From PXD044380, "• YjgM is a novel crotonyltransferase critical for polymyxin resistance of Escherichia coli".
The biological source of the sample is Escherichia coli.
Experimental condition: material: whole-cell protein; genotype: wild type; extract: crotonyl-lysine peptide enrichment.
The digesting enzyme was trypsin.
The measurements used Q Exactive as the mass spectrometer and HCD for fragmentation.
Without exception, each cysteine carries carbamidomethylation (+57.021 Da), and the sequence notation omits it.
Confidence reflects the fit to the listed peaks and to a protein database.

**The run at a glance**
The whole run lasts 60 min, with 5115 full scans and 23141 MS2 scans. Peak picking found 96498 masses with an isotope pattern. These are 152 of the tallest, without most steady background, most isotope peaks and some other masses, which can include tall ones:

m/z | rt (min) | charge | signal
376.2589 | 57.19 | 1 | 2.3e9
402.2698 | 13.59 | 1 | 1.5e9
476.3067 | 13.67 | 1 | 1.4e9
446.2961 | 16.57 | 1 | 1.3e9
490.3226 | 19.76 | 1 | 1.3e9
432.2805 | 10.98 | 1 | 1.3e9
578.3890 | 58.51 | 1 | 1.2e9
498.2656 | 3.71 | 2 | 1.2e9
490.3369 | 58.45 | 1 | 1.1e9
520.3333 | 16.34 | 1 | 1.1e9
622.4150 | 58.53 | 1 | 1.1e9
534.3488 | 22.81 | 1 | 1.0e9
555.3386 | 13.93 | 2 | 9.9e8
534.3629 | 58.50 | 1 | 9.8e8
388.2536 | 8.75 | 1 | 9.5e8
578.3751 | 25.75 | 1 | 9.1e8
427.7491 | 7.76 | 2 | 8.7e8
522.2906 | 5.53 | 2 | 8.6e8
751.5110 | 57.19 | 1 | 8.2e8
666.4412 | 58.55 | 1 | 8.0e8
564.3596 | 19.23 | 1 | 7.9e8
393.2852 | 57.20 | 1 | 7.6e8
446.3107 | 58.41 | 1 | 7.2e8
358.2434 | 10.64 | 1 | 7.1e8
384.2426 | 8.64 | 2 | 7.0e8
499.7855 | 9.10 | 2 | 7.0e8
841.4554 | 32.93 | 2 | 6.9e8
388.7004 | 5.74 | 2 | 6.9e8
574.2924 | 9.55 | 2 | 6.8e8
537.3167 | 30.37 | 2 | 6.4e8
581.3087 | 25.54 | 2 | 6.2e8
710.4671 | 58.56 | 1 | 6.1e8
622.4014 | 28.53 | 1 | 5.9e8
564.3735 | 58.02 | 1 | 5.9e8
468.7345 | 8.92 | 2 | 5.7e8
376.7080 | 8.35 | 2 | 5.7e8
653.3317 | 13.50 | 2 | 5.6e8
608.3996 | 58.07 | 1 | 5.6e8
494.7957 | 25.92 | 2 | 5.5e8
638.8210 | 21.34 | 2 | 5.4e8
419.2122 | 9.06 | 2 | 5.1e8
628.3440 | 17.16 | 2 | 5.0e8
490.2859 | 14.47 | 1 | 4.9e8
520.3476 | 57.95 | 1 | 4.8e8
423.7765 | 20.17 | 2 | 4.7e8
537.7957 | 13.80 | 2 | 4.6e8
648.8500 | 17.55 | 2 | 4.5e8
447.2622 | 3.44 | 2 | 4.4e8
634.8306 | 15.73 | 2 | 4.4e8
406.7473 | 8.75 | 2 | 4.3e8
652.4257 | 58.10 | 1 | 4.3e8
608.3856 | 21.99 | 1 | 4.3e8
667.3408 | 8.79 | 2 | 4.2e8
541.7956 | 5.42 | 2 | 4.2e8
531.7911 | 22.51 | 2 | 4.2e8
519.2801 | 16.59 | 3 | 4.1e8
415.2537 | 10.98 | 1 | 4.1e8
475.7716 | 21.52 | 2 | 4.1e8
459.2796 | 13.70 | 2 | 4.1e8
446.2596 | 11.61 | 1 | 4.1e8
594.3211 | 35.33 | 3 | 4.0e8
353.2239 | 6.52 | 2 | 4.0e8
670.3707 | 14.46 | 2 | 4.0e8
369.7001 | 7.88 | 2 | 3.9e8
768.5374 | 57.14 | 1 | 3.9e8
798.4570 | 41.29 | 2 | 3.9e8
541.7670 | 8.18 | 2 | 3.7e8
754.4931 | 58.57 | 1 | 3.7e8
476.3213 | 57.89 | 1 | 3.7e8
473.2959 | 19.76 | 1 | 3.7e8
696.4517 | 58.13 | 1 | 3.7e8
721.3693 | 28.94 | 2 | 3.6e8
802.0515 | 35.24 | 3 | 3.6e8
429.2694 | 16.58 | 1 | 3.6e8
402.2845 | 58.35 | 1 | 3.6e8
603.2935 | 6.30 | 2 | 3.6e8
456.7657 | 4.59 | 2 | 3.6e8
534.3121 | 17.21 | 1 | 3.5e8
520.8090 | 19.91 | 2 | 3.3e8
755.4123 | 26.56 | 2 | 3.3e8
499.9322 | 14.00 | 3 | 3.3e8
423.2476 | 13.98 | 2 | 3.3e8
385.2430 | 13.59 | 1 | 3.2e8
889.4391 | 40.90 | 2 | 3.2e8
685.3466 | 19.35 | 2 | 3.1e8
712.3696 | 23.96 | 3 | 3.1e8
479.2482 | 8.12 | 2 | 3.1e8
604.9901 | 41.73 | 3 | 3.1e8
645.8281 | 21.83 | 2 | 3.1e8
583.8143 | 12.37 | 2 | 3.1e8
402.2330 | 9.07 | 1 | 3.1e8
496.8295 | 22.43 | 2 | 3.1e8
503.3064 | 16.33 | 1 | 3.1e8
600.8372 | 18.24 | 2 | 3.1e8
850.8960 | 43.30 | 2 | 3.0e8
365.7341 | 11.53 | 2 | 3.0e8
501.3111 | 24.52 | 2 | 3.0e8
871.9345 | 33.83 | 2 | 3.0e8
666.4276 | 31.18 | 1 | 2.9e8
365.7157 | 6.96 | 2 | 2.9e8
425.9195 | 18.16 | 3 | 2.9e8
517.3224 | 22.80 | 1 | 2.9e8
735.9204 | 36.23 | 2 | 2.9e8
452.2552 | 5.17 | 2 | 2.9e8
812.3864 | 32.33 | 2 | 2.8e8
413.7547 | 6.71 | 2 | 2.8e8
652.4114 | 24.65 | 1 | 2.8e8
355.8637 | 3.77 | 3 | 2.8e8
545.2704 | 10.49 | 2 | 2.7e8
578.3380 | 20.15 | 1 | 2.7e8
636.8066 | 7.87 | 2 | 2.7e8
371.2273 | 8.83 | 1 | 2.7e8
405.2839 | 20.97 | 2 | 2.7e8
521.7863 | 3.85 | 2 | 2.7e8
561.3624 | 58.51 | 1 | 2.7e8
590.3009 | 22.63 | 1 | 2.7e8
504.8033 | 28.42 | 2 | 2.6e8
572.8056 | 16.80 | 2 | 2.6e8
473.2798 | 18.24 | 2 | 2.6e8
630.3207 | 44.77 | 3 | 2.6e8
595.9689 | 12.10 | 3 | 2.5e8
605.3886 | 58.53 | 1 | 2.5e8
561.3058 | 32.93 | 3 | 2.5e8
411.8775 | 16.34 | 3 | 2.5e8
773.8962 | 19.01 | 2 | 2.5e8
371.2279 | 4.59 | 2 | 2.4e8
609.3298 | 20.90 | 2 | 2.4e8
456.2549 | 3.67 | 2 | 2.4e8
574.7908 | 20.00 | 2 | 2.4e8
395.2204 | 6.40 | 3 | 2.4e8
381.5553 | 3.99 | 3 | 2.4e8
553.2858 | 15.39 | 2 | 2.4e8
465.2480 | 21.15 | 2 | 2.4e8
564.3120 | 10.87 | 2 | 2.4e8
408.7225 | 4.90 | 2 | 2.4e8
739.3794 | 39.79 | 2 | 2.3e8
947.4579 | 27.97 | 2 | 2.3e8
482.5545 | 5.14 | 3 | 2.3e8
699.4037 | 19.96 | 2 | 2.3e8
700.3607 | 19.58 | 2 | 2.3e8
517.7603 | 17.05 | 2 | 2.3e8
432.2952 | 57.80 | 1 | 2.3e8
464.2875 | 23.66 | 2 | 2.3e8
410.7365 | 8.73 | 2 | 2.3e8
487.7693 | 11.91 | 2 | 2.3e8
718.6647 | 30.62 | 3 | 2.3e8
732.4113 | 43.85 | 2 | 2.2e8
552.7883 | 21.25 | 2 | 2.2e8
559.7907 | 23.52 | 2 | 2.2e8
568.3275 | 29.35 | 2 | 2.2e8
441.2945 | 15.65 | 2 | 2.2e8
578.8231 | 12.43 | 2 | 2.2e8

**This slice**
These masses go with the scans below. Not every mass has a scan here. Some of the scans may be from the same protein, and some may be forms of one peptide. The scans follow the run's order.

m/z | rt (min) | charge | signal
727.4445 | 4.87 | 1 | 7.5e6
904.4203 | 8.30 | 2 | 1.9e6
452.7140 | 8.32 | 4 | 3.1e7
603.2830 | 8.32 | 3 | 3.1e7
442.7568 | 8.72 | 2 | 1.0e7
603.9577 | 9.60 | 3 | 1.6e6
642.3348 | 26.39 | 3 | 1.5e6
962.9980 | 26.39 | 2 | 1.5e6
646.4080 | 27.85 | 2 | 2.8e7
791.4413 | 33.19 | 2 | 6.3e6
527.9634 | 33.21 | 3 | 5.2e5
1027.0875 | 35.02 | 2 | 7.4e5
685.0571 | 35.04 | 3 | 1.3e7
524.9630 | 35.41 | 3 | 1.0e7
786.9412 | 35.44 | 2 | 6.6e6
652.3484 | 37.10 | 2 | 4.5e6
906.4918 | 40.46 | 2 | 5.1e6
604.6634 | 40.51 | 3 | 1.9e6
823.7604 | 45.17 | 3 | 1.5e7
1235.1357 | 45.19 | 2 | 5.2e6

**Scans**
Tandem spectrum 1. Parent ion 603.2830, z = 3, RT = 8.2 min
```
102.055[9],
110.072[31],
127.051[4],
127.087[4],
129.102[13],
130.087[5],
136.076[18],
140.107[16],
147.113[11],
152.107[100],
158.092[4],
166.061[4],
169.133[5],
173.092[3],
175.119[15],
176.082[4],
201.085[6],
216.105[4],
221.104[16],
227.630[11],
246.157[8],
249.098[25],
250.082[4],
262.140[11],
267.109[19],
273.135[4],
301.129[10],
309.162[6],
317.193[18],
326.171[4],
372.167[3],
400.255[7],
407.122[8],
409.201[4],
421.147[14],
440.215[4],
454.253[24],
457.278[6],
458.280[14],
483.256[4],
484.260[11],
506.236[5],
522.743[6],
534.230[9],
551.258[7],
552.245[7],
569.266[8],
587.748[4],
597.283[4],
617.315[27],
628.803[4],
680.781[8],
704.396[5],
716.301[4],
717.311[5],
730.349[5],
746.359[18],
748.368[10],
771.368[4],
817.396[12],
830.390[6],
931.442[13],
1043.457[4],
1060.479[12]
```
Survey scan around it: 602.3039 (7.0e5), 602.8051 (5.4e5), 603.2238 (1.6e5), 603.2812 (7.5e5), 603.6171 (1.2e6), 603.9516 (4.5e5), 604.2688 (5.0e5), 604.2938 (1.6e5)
Peak identities:
175.119	y1
246.157	y2
317.193	y3
454.253	y4
227.630	y4²⁺
617.315	y5
309.162	y5²⁺
746.359	y6
817.396	y7
409.201	y7²⁺
931.442	y8
1060.479	y9
628.803	y10²⁺
771.368	y13²⁺
267.109	b2
552.245	b5
748.368	b6
158.092	y1-NH3
1043.457	y9-NH3
249.098	b2-H2O
421.147	b4-H2O
534.230	b5-H2O
730.349	b6-H2O
522.743	b9-H2O²⁺
587.748	b10-NH3²⁺
102.055	a1
597.283	prec-H2O³⁺
173.092	int. AE-CO
201.085	int. AE
273.135	int. YH-CO
301.129	int. YH
326.171	int. K[+68.0262]E
372.167	int. YHA
440.215	int. K[+68.0262]EN
110.072	imm. H
136.076	imm. Y
Best match: EHGDLK[+68.0262]ENAEYHAAR
P(correct): 0.99
Protein: Transcription elongation factor GreA (greA, P0A6W7)

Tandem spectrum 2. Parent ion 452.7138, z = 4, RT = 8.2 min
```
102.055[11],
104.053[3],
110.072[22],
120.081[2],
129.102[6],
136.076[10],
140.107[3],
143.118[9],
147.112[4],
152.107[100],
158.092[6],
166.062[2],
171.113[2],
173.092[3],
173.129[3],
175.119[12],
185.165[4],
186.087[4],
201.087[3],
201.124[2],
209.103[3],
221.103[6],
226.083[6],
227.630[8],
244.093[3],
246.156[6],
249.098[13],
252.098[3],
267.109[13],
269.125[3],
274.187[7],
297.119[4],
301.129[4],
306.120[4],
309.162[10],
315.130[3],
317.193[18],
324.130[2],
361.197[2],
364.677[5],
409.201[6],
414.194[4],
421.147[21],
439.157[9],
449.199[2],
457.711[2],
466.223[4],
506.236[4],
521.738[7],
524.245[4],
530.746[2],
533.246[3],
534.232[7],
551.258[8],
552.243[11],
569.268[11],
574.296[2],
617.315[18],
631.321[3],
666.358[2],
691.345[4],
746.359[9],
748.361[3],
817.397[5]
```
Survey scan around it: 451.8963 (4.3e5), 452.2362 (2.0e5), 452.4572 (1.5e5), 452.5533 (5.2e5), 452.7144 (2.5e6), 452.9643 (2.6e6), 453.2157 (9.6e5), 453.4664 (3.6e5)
The same neutral mass as scan 1, at another charge and at about the same time. The peaks in common include that scan's y2, y3, y4²⁺, y5, y5²⁺, y6, y7 and y7²⁺.
Peak identities:
175.119	y1
246.156	y2
317.193	y3
227.630	y4²⁺
617.315	y5
309.162	y5²⁺
746.359	y6
817.397	y7
409.201	y7²⁺
466.223	y8²⁺
530.746	y9²⁺
267.109	b2
324.130	b3
439.157	b4
552.243	b5
748.361	b6
158.092	y1-NH3
364.677	y6-H2O²⁺
457.711	y8-NH3²⁺
521.738	y9-H2O²⁺
249.098	b2-H2O
306.120	b3-H2O
421.147	b4-H2O
534.232	b5-H2O
102.055	a1
524.245	a5
173.092	int. AE-CO
186.087	int. NA
201.087	int. AE
209.103	int. HA
226.083	int. EN-H2O
244.093	int. EN
297.119	int. ENA-H2O
301.129	int. YH
315.130	int. ENA
110.072	imm. H
136.076	imm. Y
Best match: EHGDLK[+68.0262]ENAEYHAAR
P(correct): 0.99
Protein: Transcription elongation factor GreA (greA, P0A6W7)

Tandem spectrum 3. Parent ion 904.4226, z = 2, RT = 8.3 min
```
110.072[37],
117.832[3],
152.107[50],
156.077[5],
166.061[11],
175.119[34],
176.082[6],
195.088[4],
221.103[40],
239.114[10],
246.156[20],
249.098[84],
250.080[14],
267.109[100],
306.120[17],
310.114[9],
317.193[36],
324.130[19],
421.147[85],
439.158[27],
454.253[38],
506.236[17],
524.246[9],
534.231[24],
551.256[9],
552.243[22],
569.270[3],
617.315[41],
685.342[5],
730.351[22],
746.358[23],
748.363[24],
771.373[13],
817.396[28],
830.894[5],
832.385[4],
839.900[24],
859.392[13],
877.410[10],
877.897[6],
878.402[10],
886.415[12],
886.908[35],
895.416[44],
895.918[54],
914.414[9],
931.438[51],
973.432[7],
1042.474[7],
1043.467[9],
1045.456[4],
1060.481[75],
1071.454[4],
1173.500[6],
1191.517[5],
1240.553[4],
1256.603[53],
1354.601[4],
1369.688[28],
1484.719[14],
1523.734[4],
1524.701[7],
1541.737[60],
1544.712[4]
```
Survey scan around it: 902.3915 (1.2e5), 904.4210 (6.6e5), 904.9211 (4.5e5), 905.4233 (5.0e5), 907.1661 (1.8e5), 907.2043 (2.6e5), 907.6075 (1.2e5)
Same neutral mass as scan 1, in a different charge state and at about the same time. The peaks in common include that scan's y3, y4, y5, y6, y7, y8, y9 and y13²⁺.
Peak identities:
175.119	y1
246.156	y2
317.193	y3
454.253	y4
617.315	y5
746.358	y6
817.396	y7
931.438	y8
1060.481	y9
1256.603	y10
1369.688	y11
685.342	y11²⁺
1484.719	y12
1541.737	y13
771.373	y13²⁺
839.900	y14²⁺
267.109	b2
324.130	b3
439.158	b4
552.243	b5
748.363	b6
877.410	b7
1354.601	b11
914.414	y8-NH3
1042.474	y9-H2O
1523.734	y13-H2O
1524.701	y13-NH3
830.894	y14-H2O²⁺
249.098	b2-H2O
306.120	b3-H2O
421.147	b4-H2O
534.231	b5-H2O
730.351	b6-H2O
859.392	b7-H2O
973.432	b8-H2O
1045.456	b9-NH3
239.114	a2
524.246	a5
895.416	prec-H2O²⁺
195.088	int. HG
310.114	int. HGD
110.072	imm. H
895.918	prec-H2O²⁺ 13C
Best match: EHGDLK[+68.0262]ENAEYHAAR
P(correct): 0.99
Protein: Transcription elongation factor GreA (greA, P0A6W7)

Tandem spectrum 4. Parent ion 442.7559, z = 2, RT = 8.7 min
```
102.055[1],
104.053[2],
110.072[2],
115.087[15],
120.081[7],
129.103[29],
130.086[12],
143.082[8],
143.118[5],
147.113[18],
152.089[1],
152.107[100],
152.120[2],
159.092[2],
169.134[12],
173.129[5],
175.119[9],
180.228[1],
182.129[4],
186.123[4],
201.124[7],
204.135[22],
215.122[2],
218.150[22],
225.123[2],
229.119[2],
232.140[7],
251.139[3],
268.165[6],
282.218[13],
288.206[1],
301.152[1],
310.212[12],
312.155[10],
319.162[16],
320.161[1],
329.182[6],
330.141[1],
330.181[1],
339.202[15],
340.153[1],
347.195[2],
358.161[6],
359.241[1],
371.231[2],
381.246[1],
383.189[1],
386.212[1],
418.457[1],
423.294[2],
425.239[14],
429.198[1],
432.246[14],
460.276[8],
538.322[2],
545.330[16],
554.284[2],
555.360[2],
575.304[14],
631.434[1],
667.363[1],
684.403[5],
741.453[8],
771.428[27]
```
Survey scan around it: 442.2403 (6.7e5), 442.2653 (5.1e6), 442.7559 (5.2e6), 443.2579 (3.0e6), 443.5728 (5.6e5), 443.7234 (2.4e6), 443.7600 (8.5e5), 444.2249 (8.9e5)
Peak identities:
147.113	y1
218.150	y2
347.195	y3
460.276	y4
575.304	y5
771.428	y6
386.212	y6²⁺
310.212	b2
425.239	b3
538.322	b4
667.363	b5
129.103	y1-H2O
130.086	y1-NH3
201.124	y2-NH3
329.182	y3-H2O
282.218	a2
340.153	int. DIE-H2O
358.161	int. DIE
429.198	int. DIEA
554.284	int. K[+68.0262]DIE
102.055	imm. E
Best match: IK[+68.0262]DIEAK
P(correct): 0.90
Protein: Transcription elongation factor GreA (greA, P0A6W7)

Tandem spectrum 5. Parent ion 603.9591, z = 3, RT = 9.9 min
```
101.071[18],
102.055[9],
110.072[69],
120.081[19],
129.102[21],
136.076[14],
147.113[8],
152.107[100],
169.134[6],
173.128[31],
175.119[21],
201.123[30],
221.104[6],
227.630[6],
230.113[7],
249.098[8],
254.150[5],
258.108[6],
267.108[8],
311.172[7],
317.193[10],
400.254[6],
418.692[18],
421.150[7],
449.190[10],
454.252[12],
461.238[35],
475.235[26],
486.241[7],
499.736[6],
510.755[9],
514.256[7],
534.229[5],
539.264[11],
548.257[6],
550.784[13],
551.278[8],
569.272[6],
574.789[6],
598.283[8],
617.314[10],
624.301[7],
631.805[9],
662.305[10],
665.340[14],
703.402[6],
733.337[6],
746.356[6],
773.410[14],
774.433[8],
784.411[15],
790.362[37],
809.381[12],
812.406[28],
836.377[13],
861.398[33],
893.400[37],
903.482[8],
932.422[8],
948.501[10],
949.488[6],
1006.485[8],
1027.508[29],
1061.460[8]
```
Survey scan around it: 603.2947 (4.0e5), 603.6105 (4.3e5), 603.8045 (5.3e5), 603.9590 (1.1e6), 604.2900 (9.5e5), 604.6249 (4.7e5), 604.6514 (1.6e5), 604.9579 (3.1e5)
Peak identities:
175.119	y1
317.193	y3
454.252	y4
227.630	y4²⁺
617.314	y5
746.356	y6
932.422	y8
1061.460	y9
267.108	b2
249.098	b2-H2O
421.150	b4-H2O
534.229	b5-H2O
102.055	a1
110.072	imm. H
136.076	imm. Y
Best match: EHGDLK[+68.0262]EN[+0.9840]AEYHAAR via the M+1 peak
P(correct): 0.30
Runners-up: EHGDLK[+68.0262]ENAEYHAAR via the M+2 peak, probability 0.10
The extra dalton could be deamidation or an isotope peak.
Protein: Transcription elongation factor GreA (greA, P0A6W7), if the peptide is right

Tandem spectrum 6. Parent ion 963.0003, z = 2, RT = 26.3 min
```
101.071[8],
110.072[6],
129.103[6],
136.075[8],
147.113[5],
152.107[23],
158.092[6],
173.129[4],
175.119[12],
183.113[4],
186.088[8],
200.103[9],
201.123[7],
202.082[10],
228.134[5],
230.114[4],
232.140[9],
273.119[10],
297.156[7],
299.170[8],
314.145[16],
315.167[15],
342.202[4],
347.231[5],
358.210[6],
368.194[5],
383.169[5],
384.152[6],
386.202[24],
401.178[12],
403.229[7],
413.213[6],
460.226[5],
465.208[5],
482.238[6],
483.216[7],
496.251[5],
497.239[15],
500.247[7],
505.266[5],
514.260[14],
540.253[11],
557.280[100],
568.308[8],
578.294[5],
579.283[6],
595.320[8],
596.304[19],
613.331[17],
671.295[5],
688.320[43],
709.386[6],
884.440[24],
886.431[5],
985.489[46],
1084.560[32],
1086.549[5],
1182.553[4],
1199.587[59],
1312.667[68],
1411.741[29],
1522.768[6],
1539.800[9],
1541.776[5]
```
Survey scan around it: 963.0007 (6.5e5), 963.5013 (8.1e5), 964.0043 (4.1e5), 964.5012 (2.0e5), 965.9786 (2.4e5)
Peak identities:
175.119	y1
232.140	y2
460.226	y4
557.280	y5
688.320	y6
884.440	y7
985.489	y8
1084.560	y9
1199.587	y10
1312.667	y11
1411.741	y12
1539.800	y13
201.123	b2
315.167	b3
386.202	b4
514.260	b5
613.331	b6
158.092	y1-NH3
540.253	y5-NH3
671.295	y6-NH3
1182.553	y10-NH3
1522.768	y13-NH3
183.113	b2-H2O
297.156	b3-H2O
368.194	b4-H2O
496.251	b5-H2O
497.239	b5-NH3
595.320	b6-H2O
596.304	b6-NH3
709.386	b7-NH3
173.129	a2
358.210	a4
186.088	int. NA
200.103	int. AQ
202.082	int. SN
228.134	int. QV
273.119	int. SNA
299.170	int. AQV
314.145	int. NAQ
383.169	int. PNNG
401.178	int. SNAQ
413.213	int. NAQV
101.071	imm. Q
Best match: LSNAQVIDVTK[+68.0262]MPNNGR
P(correct): 0.99
Protein: Transcription elongation factor GreA (greA, P0A6W7)

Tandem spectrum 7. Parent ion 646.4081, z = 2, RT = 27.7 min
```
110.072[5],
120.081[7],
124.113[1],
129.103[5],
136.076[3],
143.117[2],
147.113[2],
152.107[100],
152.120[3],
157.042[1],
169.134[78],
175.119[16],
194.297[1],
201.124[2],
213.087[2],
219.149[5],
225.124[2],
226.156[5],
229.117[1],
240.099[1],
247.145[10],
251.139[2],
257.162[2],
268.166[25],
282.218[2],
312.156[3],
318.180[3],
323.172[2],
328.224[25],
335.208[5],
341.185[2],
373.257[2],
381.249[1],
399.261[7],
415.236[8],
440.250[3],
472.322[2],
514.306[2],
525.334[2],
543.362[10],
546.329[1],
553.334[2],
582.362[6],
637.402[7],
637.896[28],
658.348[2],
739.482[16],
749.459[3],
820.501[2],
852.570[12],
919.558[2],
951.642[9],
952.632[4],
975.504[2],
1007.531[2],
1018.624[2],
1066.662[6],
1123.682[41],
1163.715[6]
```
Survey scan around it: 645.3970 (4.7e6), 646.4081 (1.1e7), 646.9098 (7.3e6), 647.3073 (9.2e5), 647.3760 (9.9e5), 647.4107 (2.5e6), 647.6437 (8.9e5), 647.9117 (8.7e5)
Peak identities: none made
Best match: unidentified

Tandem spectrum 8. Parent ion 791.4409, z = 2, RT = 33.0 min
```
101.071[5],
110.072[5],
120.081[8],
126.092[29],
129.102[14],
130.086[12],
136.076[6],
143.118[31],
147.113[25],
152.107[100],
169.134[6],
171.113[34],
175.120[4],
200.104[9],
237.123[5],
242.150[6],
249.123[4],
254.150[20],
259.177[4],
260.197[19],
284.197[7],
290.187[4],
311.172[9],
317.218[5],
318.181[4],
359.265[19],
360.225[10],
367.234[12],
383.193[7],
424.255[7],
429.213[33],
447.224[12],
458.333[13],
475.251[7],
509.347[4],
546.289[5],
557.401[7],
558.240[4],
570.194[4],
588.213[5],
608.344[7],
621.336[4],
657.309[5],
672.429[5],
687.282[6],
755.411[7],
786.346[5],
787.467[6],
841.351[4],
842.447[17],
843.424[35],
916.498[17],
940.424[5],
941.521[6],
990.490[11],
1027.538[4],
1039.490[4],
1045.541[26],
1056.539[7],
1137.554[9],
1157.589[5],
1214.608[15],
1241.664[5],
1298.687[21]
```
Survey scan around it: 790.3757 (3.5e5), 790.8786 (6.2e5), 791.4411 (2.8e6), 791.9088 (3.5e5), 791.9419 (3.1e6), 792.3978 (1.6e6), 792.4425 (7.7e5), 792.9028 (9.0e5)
Peak identities:
147.113	y1
260.197	y2
359.265	y3
458.333	y4
557.401	y5
672.429	y6
916.498	y8
1045.541	y9
1241.664	y10
621.336	y10²⁺
1298.687	y11
171.113	b2
284.197	b3
129.102	y1-H2O
130.086	y1-NH3
1027.538	y9-H2O
143.118	a2
367.234	int. IGK[+68.0262]
383.193	int. GK[+68.0262]E
Best match: GLIGK[+68.0262]EEDDVVVIK
P(correct): 0.99
Protein: Transcription elongation factor GreA (greA, P0A6W7)
Likely also present: GLAQGTDVSFGSFGLK, 2+, precursor 792.41. Ions: b3 242.150, y3 317.218, y6 608.344, y7 755.411, y10 1056.539, y11 1157.589, y12 1214.608

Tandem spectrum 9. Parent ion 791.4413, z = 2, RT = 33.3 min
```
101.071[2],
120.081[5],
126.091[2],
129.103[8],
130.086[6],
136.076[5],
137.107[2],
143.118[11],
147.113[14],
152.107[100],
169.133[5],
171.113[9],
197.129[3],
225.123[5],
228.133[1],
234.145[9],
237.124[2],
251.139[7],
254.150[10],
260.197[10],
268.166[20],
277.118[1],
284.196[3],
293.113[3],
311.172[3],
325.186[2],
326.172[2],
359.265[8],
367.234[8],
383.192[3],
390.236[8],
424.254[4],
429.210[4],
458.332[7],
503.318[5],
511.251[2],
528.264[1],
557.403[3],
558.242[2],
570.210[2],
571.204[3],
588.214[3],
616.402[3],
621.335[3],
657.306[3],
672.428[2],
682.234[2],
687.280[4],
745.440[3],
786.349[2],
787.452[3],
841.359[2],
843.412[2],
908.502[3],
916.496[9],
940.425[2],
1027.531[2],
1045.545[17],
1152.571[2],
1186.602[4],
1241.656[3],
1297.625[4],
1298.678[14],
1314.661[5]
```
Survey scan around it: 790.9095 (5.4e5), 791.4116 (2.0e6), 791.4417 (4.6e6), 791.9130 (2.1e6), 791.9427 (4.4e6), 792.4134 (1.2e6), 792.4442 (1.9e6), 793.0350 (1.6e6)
Same precursor as scan 8 and at about the same time. The peaks in common include scan 8's y4, y5, y6, y8, y9, y10, y10²⁺ and y11.
Peak identities:
147.113	y1
260.197	y2
359.265	y3
458.332	y4
557.403	y5
672.428	y6
787.452	y7
916.496	y8
1045.545	y9
1241.656	y10
621.335	y10²⁺
1298.678	y11
171.113	b2
284.196	b3
129.103	y1-H2O
130.086	y1-NH3
1027.531	y9-H2O
143.118	a2
367.234	int. IGK[+68.0262]
383.192	int. GK[+68.0262]E
Best match: GLIGK[+68.0262]EEDDVVVIK
P(correct): 0.99
Protein: Transcription elongation factor GreA (greA, P0A6W7)

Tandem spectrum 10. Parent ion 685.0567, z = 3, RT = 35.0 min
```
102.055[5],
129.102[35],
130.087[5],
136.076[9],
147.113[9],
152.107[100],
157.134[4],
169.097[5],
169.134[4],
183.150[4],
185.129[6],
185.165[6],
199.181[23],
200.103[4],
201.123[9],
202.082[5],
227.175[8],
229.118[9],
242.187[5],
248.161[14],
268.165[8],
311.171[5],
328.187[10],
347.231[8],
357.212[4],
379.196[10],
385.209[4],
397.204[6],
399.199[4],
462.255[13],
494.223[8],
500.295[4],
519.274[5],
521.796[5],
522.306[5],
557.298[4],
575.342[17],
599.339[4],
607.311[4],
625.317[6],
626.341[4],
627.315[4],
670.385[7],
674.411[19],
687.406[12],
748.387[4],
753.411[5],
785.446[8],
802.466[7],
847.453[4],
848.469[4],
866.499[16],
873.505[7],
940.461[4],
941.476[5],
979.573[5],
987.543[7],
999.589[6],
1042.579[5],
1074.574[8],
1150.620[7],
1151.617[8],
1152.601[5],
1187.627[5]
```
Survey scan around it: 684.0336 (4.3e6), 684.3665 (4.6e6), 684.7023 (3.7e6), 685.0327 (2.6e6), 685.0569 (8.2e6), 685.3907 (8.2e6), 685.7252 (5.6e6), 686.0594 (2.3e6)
Peak identities:
147.113	y1
248.161	y2
347.231	y3
462.255	y4
575.342	y5
674.411	y6
802.466	y7
873.505	y8
987.543	y9
1074.574	y10
242.187	b2
357.212	b3
599.339	b5
670.385	b6
866.499	b7
979.573	b8
626.341	b11²⁺
129.102	y1-H2O
130.087	y1-NH3
785.446	y7-NH3
328.187	int. VID
102.055	imm. E
Best match: IKDIEAK[+68.0262]LSNAQVIDVTK
P(correct): 0.99
Protein: Transcription elongation factor GreA (greA, P0A6W7)

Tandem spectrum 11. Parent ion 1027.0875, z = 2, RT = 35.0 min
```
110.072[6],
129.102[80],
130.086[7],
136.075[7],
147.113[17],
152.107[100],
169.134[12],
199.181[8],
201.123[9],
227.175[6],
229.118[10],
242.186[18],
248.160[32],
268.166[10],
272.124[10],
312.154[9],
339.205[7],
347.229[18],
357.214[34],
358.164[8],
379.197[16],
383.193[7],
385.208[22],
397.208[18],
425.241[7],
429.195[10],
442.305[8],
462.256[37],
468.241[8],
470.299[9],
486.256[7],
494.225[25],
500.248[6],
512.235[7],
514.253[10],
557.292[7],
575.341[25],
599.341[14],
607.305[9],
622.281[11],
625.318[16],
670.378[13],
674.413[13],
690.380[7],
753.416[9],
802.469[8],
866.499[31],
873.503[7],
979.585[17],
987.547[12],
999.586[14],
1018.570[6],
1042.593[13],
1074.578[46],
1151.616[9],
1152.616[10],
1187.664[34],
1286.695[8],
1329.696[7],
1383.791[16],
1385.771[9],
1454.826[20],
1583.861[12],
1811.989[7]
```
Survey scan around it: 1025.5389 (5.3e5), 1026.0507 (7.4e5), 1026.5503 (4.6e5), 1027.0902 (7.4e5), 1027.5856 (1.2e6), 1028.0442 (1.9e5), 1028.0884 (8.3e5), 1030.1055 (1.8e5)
The same neutral mass as scan 10, at another charge and at about the same time. The peaks in common include scan 10's y3, y4, y5, y6, y7, y8, y9 and y10.
Peak identities:
147.113	y1
248.160	y2
347.229	y3
462.256	y4
575.341	y5
674.413	y6
802.469	y7
873.503	y8
987.547	y9
1074.578	y10
1187.664	y11
1383.791	y12
1454.826	y13
1583.861	y14
1811.989	y16
242.186	b2
357.214	b3
470.299	b4
599.341	b5
670.378	b6
866.499	b7
979.585	b8
690.380	b12²⁺
129.102	y1-H2O
130.086	y1-NH3
339.205	b3-H2O
442.305	a4
1018.570	prec-NH3²⁺
201.123	int. LS
229.118	int. DI
268.166	int. AK[+68.0262]
358.164	int. DIE
379.197	int. EAK[+68.0262]-H2O
397.208	int. EAK[+68.0262]
486.256	int. KDIE
Best match: IKDIEAK[+68.0262]LSNAQVIDVTK
P(correct): 0.90
Protein: Transcription elongation factor GreA (greA, P0A6W7)

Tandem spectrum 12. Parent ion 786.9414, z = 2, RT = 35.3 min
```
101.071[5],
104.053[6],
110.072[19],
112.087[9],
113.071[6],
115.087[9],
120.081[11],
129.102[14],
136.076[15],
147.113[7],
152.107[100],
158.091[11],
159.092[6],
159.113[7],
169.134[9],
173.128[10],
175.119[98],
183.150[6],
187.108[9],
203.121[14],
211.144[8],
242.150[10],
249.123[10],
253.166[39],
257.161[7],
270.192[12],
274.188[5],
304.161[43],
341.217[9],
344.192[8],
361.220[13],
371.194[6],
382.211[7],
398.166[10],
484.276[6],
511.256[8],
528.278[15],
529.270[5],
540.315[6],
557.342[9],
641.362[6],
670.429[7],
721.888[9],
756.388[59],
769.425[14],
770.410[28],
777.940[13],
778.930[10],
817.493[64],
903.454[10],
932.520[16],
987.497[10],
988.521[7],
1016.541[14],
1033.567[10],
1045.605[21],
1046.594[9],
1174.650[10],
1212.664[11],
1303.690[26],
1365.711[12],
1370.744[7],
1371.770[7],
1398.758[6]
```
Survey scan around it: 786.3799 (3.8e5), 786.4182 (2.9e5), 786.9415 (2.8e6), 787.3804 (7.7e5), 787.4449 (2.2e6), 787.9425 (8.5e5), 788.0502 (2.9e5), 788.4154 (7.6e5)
Peak identities:
175.119	y1
274.188	y2
361.220	y3
557.342	y4
670.429	y5
817.493	y6
932.520	y7
1045.605	y8
1174.650	y9
1303.690	y10
270.192	b2
528.278	b4
641.362	b5
756.388	b6
903.454	b7
1016.541	b8
1212.664	b9
1398.758	b11
158.091	y1-NH3
257.161	y2-NH3
344.192	y3-NH3
540.315	y4-NH3
721.888	y11-NH3²⁺
253.166	b2-NH3
382.211	b3-NH3
511.256	b4-NH3
777.940	prec-H2O²⁺
159.113	int. SV-CO
187.108	int. SV
112.087	imm. R-NH3
120.081	imm. F
Best match: LREELDFLK[+68.0262]SVR
P(correct): 0.99
Protein: Transcription elongation factor GreA (greA, P0A6W7)

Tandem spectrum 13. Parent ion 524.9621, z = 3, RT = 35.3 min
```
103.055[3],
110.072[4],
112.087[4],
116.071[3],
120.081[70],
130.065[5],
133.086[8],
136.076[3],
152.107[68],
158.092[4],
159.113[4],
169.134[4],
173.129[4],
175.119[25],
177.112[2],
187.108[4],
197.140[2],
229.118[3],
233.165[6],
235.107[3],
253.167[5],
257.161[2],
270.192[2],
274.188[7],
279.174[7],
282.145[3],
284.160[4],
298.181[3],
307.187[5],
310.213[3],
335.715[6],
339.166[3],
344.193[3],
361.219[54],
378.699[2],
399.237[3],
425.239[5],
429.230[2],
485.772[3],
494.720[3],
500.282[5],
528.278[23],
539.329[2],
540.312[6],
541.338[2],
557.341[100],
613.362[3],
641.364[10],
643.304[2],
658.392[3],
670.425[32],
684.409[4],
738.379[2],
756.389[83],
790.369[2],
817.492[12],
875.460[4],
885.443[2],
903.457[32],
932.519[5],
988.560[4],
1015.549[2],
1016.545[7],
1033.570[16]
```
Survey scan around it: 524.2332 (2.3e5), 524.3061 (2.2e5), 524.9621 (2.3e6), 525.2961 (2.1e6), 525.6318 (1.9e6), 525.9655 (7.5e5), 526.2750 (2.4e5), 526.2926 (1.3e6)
The same neutral mass as scan 12, at another charge and at about the same time. Recurring here: scan 12's b8, y1, y2, y3, y4, y5, y6 and y7.
Peak identities:
175.119	y1
274.188	y2
361.219	y3
557.341	y4
279.174	y4²⁺
670.425	y5
335.715	y5²⁺
817.492	y6
932.519	y7
270.192	b2
399.237	b3
528.278	b4
641.364	b5
756.389	b6
378.699	b6²⁺
903.457	b7
1016.545	b8
158.092	y1-NH3
257.161	y2-NH3
344.193	y3-NH3
539.329	y4-H2O
540.312	y4-NH3
253.167	b2-NH3
738.379	b6-H2O
885.443	b7-H2O
500.282	a4
875.460	a7
159.113	int. SV-CO
187.108	int. SV
229.118	int. LD
284.160	int. K[+68.0262]S
310.213	int. LK[+68.0262]
112.087	imm. R-NH3
120.081	imm. F
Best match: LREELDFLK[+68.0262]SVR
P(correct): 0.99
Protein: Transcription elongation factor GreA (greA, P0A6W7)

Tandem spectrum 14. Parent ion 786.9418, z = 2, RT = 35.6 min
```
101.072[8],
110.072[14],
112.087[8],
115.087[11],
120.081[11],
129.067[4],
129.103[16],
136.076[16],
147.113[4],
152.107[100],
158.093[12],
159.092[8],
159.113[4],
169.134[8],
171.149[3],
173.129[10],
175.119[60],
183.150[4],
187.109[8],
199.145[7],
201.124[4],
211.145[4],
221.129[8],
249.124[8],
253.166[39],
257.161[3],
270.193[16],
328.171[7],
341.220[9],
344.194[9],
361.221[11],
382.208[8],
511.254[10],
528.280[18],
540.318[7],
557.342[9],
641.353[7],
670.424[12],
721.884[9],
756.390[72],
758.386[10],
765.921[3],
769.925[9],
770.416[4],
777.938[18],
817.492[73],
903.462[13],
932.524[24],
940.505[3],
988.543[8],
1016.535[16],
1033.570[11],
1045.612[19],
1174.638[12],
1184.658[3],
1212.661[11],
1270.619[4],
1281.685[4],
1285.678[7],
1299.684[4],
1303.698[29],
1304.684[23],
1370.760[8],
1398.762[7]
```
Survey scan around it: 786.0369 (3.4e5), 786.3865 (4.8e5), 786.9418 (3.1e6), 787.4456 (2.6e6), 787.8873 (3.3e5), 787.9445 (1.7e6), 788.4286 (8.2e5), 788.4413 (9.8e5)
The same precursor as scan 12 and at about the same time. Shared peaks include that scan's y3, y4, y5, y6, y7, y8, y9 and y10.
Peak identities:
175.119	y1
361.221	y3
557.342	y4
670.424	y5
817.492	y6
932.524	y7
1045.612	y8
1174.638	y9
1303.698	y10
270.193	b2
528.280	b4
641.353	b5
756.390	b6
903.462	b7
1016.535	b8
1212.661	b9
1299.684	b10
1398.762	b11
158.093	y1-NH3
257.161	y2-NH3
344.194	y3-NH3
540.318	y4-NH3
1285.678	y10-H2O
721.884	y11-NH3²⁺
253.166	b2-NH3
382.208	b3-NH3
511.254	b4-NH3
1281.685	b10-H2O
988.543	a8
777.938	prec-H2O²⁺
159.113	int. SV-CO
187.109	int. SV
112.087	imm. R-NH3
120.081	imm. F
Best match: LREELDFLK[+68.0262]SVR
P(correct): 0.99
Protein: Transcription elongation factor GreA (greA, P0A6W7)

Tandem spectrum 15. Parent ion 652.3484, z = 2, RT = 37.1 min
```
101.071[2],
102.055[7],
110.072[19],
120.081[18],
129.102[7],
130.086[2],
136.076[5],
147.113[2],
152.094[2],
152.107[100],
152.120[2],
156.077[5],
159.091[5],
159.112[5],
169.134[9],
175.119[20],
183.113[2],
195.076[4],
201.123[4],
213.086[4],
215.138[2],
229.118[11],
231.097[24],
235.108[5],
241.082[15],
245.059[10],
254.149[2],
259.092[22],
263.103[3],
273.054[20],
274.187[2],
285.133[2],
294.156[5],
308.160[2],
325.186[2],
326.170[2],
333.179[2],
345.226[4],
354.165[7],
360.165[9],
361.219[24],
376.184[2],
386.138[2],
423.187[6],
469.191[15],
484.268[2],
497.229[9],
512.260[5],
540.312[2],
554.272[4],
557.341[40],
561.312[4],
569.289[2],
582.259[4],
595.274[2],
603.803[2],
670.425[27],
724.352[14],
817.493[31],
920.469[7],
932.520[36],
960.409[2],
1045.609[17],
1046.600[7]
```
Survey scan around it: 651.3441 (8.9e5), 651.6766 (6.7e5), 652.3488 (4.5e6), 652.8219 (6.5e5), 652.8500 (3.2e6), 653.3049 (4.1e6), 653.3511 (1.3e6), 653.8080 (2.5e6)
Compared with scan 13, the neutral mass is about 269.18 Da lighter. Shared peaks include that scan's y1, y2, y3, y4, y5, y6 and y7. Shifted by that mass: scan 13's b4 to 259.092 (b2 here).
Peak identities:
175.119	y1
274.187	y2
361.219	y3
557.341	y4
670.425	y5
817.493	y6
932.520	y7
1045.609	y8
259.092	b2
540.312	y4-NH3
241.082	b2-H2O
354.165	b3-H2O
469.191	b4-H2O
102.055	a1
231.097	a2
201.123	int. LD-CO
229.118	int. LD
235.108	int. DF-CO
263.103	int. DF
376.184	int. LDF
120.081	imm. F
Best match: EELDFLK[+68.0262]SVR
P(correct): 0.99
Protein: Transcription elongation factor GreA (greA, P0A6W7)

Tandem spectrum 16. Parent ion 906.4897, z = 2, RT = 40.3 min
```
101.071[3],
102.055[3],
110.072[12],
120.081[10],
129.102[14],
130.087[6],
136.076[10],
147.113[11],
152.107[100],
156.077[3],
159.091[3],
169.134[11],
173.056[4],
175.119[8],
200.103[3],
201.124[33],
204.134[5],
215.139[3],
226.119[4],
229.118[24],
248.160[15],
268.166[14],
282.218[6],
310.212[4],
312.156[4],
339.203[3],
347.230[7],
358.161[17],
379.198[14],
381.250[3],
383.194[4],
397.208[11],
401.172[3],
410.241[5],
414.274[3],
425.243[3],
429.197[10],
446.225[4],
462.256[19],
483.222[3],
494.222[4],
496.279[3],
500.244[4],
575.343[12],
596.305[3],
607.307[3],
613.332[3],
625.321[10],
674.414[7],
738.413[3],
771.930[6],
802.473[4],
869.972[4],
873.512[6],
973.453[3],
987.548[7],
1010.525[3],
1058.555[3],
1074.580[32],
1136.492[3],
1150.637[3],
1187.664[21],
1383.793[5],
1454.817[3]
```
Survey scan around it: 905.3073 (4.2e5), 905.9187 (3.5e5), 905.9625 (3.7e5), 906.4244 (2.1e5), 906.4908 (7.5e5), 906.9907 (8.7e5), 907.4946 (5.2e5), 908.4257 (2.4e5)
Compared with scan 10, the neutral mass is about 241.18 Da lighter. Shared peaks include scan 10's y3, y4, y5, y6, y7, y8, y9 and y10. Moved by the same mass: that scan's b5 to 358.161 (b3 here), b6 to 429.197 (b4 here), b7 to 625.321 (b5 here).
Peak identities:
147.113	y1
248.160	y2
347.230	y3
462.256	y4
575.343	y5
674.414	y6
802.473	y7
873.512	y8
987.548	y9
1074.580	y10
1187.664	y11
1383.793	y12
1454.817	y13
229.118	b2
358.161	b3
429.197	b4
625.321	b5
1010.525	b9
129.102	y1-H2O
130.087	y1-NH3
607.307	b5-H2O
201.124	a2
200.103	int. AQ
268.166	int. AK[+68.0262]
282.218	int. K[+68.0262]L-CO
310.212	int. K[+68.0262]L
379.198	int. EAK[+68.0262]-H2O
381.250	int. AK[+68.0262]L
397.208	int. EAK[+68.0262]
101.071	imm. Q
102.055	imm. E
Best match: DIEAK[+68.0262]LSNAQVIDVTK
P(correct): 0.99
Protein: Transcription elongation factor GreA (greA, P0A6W7)

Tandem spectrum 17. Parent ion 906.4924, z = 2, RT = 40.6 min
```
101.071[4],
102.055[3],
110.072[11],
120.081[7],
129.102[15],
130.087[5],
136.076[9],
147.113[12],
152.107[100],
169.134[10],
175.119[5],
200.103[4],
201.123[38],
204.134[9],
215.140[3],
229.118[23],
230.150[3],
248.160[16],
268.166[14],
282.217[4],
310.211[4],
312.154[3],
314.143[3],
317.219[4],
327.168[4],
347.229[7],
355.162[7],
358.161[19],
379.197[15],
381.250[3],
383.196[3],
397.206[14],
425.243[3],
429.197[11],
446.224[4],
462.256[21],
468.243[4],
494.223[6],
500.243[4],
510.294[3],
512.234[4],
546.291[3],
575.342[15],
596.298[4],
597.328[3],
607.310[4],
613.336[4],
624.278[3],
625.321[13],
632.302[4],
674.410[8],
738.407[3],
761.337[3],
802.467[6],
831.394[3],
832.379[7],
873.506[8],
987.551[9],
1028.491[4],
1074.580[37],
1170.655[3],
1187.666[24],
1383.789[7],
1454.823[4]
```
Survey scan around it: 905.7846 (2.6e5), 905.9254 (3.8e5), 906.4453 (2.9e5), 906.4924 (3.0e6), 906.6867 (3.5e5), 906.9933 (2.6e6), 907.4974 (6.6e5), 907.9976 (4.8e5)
The same precursor as scan 16 and at about the same time. Shared peaks include scan 16's y6, y7, y8, y9, y10, y11, y12 and y13.
Peak identities:
147.113	y1
248.160	y2
347.229	y3
462.256	y4
575.342	y5
674.410	y6
802.467	y7
873.506	y8
987.551	y9
1074.580	y10
1187.666	y11
1383.789	y12
1454.823	y13
229.118	b2
358.161	b3
429.197	b4
625.321	b5
738.407	b6
129.102	y1-H2O
130.087	y1-NH3
230.150	y2-H2O
607.310	b5-H2O
201.123	a2
597.328	a5
200.103	int. AQ
268.166	int. AK[+68.0262]
282.217	int. K[+68.0262]L-CO
310.211	int. K[+68.0262]L
379.197	int. EAK[+68.0262]-H2O
381.250	int. AK[+68.0262]L
397.206	int. EAK[+68.0262]
510.294	int. IEAK[+68.0262]
101.071	imm. Q
102.055	imm. E
Best match: DIEAK[+68.0262]LSNAQVIDVTK
P(correct): 0.99
Protein: Transcription elongation factor GreA (greA, P0A6W7)

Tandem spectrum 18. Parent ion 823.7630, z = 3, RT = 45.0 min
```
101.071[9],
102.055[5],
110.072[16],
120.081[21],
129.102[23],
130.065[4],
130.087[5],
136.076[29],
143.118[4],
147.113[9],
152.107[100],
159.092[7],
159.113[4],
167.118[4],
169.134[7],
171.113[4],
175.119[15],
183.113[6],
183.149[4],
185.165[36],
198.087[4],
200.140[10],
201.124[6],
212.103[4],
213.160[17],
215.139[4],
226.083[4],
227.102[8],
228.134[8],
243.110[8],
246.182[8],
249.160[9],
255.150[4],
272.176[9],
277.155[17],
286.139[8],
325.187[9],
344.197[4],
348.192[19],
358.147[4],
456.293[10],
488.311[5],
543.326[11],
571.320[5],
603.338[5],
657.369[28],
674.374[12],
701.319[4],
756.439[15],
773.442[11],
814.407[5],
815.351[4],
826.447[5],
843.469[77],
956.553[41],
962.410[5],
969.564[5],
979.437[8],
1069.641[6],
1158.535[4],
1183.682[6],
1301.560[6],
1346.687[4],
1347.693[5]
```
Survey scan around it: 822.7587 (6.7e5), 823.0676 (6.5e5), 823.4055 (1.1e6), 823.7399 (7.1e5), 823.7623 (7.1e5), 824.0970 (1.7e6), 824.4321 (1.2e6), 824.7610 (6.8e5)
Peak identities:
175.119	y1
456.293	y4
543.326	y5
657.369	y6
756.439	y7
843.469	y8
956.553	y9
1069.641	y10
1183.682	y11
213.160	b2
815.351	b8
962.410	b9
1158.535	b10
826.447	y8-NH3
185.165	a2
101.071	imm. Q
102.055	imm. E
120.081	imm. F
Best match: IVGDDEADFK[+68.0262]QNLISVNSPIAR
P(correct): 0.99
Protein: Transcription elongation factor GreA (greA, P0A6W7)

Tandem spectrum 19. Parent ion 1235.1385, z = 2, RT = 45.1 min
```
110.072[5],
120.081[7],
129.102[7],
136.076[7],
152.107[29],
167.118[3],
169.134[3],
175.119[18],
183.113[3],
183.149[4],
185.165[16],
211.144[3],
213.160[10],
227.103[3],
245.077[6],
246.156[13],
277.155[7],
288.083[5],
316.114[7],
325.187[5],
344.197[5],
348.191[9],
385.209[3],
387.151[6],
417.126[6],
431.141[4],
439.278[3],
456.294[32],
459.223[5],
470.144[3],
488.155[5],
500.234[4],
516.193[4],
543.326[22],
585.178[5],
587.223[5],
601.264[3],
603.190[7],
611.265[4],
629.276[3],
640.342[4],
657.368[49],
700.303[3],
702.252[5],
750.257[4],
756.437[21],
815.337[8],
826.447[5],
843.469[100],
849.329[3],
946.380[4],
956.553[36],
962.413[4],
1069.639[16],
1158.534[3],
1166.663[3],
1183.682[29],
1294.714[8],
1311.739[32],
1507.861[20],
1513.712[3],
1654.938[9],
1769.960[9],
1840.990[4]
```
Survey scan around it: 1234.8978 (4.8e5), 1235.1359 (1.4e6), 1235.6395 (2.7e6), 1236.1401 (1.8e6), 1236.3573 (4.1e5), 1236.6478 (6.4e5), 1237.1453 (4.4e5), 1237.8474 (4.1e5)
The same neutral mass as scan 18, at another charge and at about the same time. Shared peaks include that scan's y4, y5, y6, y7, y8, y9, y10 and y11.
Peak identities:
175.119	y1
246.156	y2
456.294	y4
543.326	y5
657.368	y6
756.437	y7
843.469	y8
956.553	y9
1069.639	y10
1183.682	y11
1311.739	y12
1507.861	y13
1654.938	y14
1769.960	y15
1840.990	y16
213.160	b2
385.209	b4
500.234	b5
629.276	b6
815.337	b8
962.413	b9
1158.534	b10
1513.712	b13
640.342	y6-NH3
826.447	y8-NH3
1166.663	y11-NH3
1294.714	y12-NH3
611.265	b6-H2O
185.165	a2
183.149	int. PI-CO
211.144	int. PI
245.077	int. DE
288.083	int. GDD
316.114	int. DEA
325.187	int. K[+68.0262]Q
344.197	int. FK[+68.0262]
387.151	int. VGDD
417.126	int. GDDE
431.141	int. DDEA
459.223	int. DFK[+68.0262]
120.081	imm. F
Best match: IVGDDEADFK[+68.0262]QNLISVNSPIAR
P(correct): 0.99
Protein: Transcription elongation factor GreA (greA, P0A6W7)

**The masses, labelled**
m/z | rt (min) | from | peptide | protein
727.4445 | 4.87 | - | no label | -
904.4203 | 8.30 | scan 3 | EHGDLK[+68.0262]ENAEYHAAR | greA
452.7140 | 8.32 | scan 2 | EHGDLK[+68.0262]ENAEYHAAR | greA
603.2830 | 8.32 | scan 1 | EHGDLK[+68.0262]ENAEYHAAR | greA
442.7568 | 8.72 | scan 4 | IK[+68.0262]DIEAK | greA
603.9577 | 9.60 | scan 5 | EHGDLK[+68.0262]EN[+0.9840]AEYHAAR via the M+1 peak (only a guess) | greA, if the peptide is right
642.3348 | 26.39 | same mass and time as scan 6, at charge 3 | LSNAQVIDVTK[+68.0262]MPNNGR | greA
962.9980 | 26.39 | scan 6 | LSNAQVIDVTK[+68.0262]MPNNGR | greA
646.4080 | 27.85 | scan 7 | no label | -
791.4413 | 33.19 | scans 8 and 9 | GLIGK[+68.0262]EEDDVVVIK | greA
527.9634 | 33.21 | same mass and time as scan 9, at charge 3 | GLIGK[+68.0262]EEDDVVVIK | greA
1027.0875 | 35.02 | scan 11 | IKDIEAK[+68.0262]LSNAQVIDVTK | greA
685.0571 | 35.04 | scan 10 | IKDIEAK[+68.0262]LSNAQVIDVTK | greA
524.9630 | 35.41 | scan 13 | LREELDFLK[+68.0262]SVR | greA
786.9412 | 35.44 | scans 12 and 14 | LREELDFLK[+68.0262]SVR | greA
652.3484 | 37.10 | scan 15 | EELDFLK[+68.0262]SVR | greA
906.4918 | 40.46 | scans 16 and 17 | DIEAK[+68.0262]LSNAQVIDVTK | greA
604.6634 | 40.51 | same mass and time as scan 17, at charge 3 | DIEAK[+68.0262]LSNAQVIDVTK | greA
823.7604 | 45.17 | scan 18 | IVGDDEADFK[+68.0262]QNLISVNSPIAR | greA
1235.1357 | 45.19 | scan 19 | IVGDDEADFK[+68.0262]QNLISVNSPIAR | greA

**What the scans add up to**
- Scans 1, 2, 3, 4, 6, 8, 9, 10, 11, 12, 13, 14, 15, 16, 17, 18 and 19: 9 peptides of Transcription elongation factor GreA (greA, P0A6W7). These scans cover residues 14-25, 38-52, 62-85 and 107-142 of its 158 residues. Scan 5 may belong here too.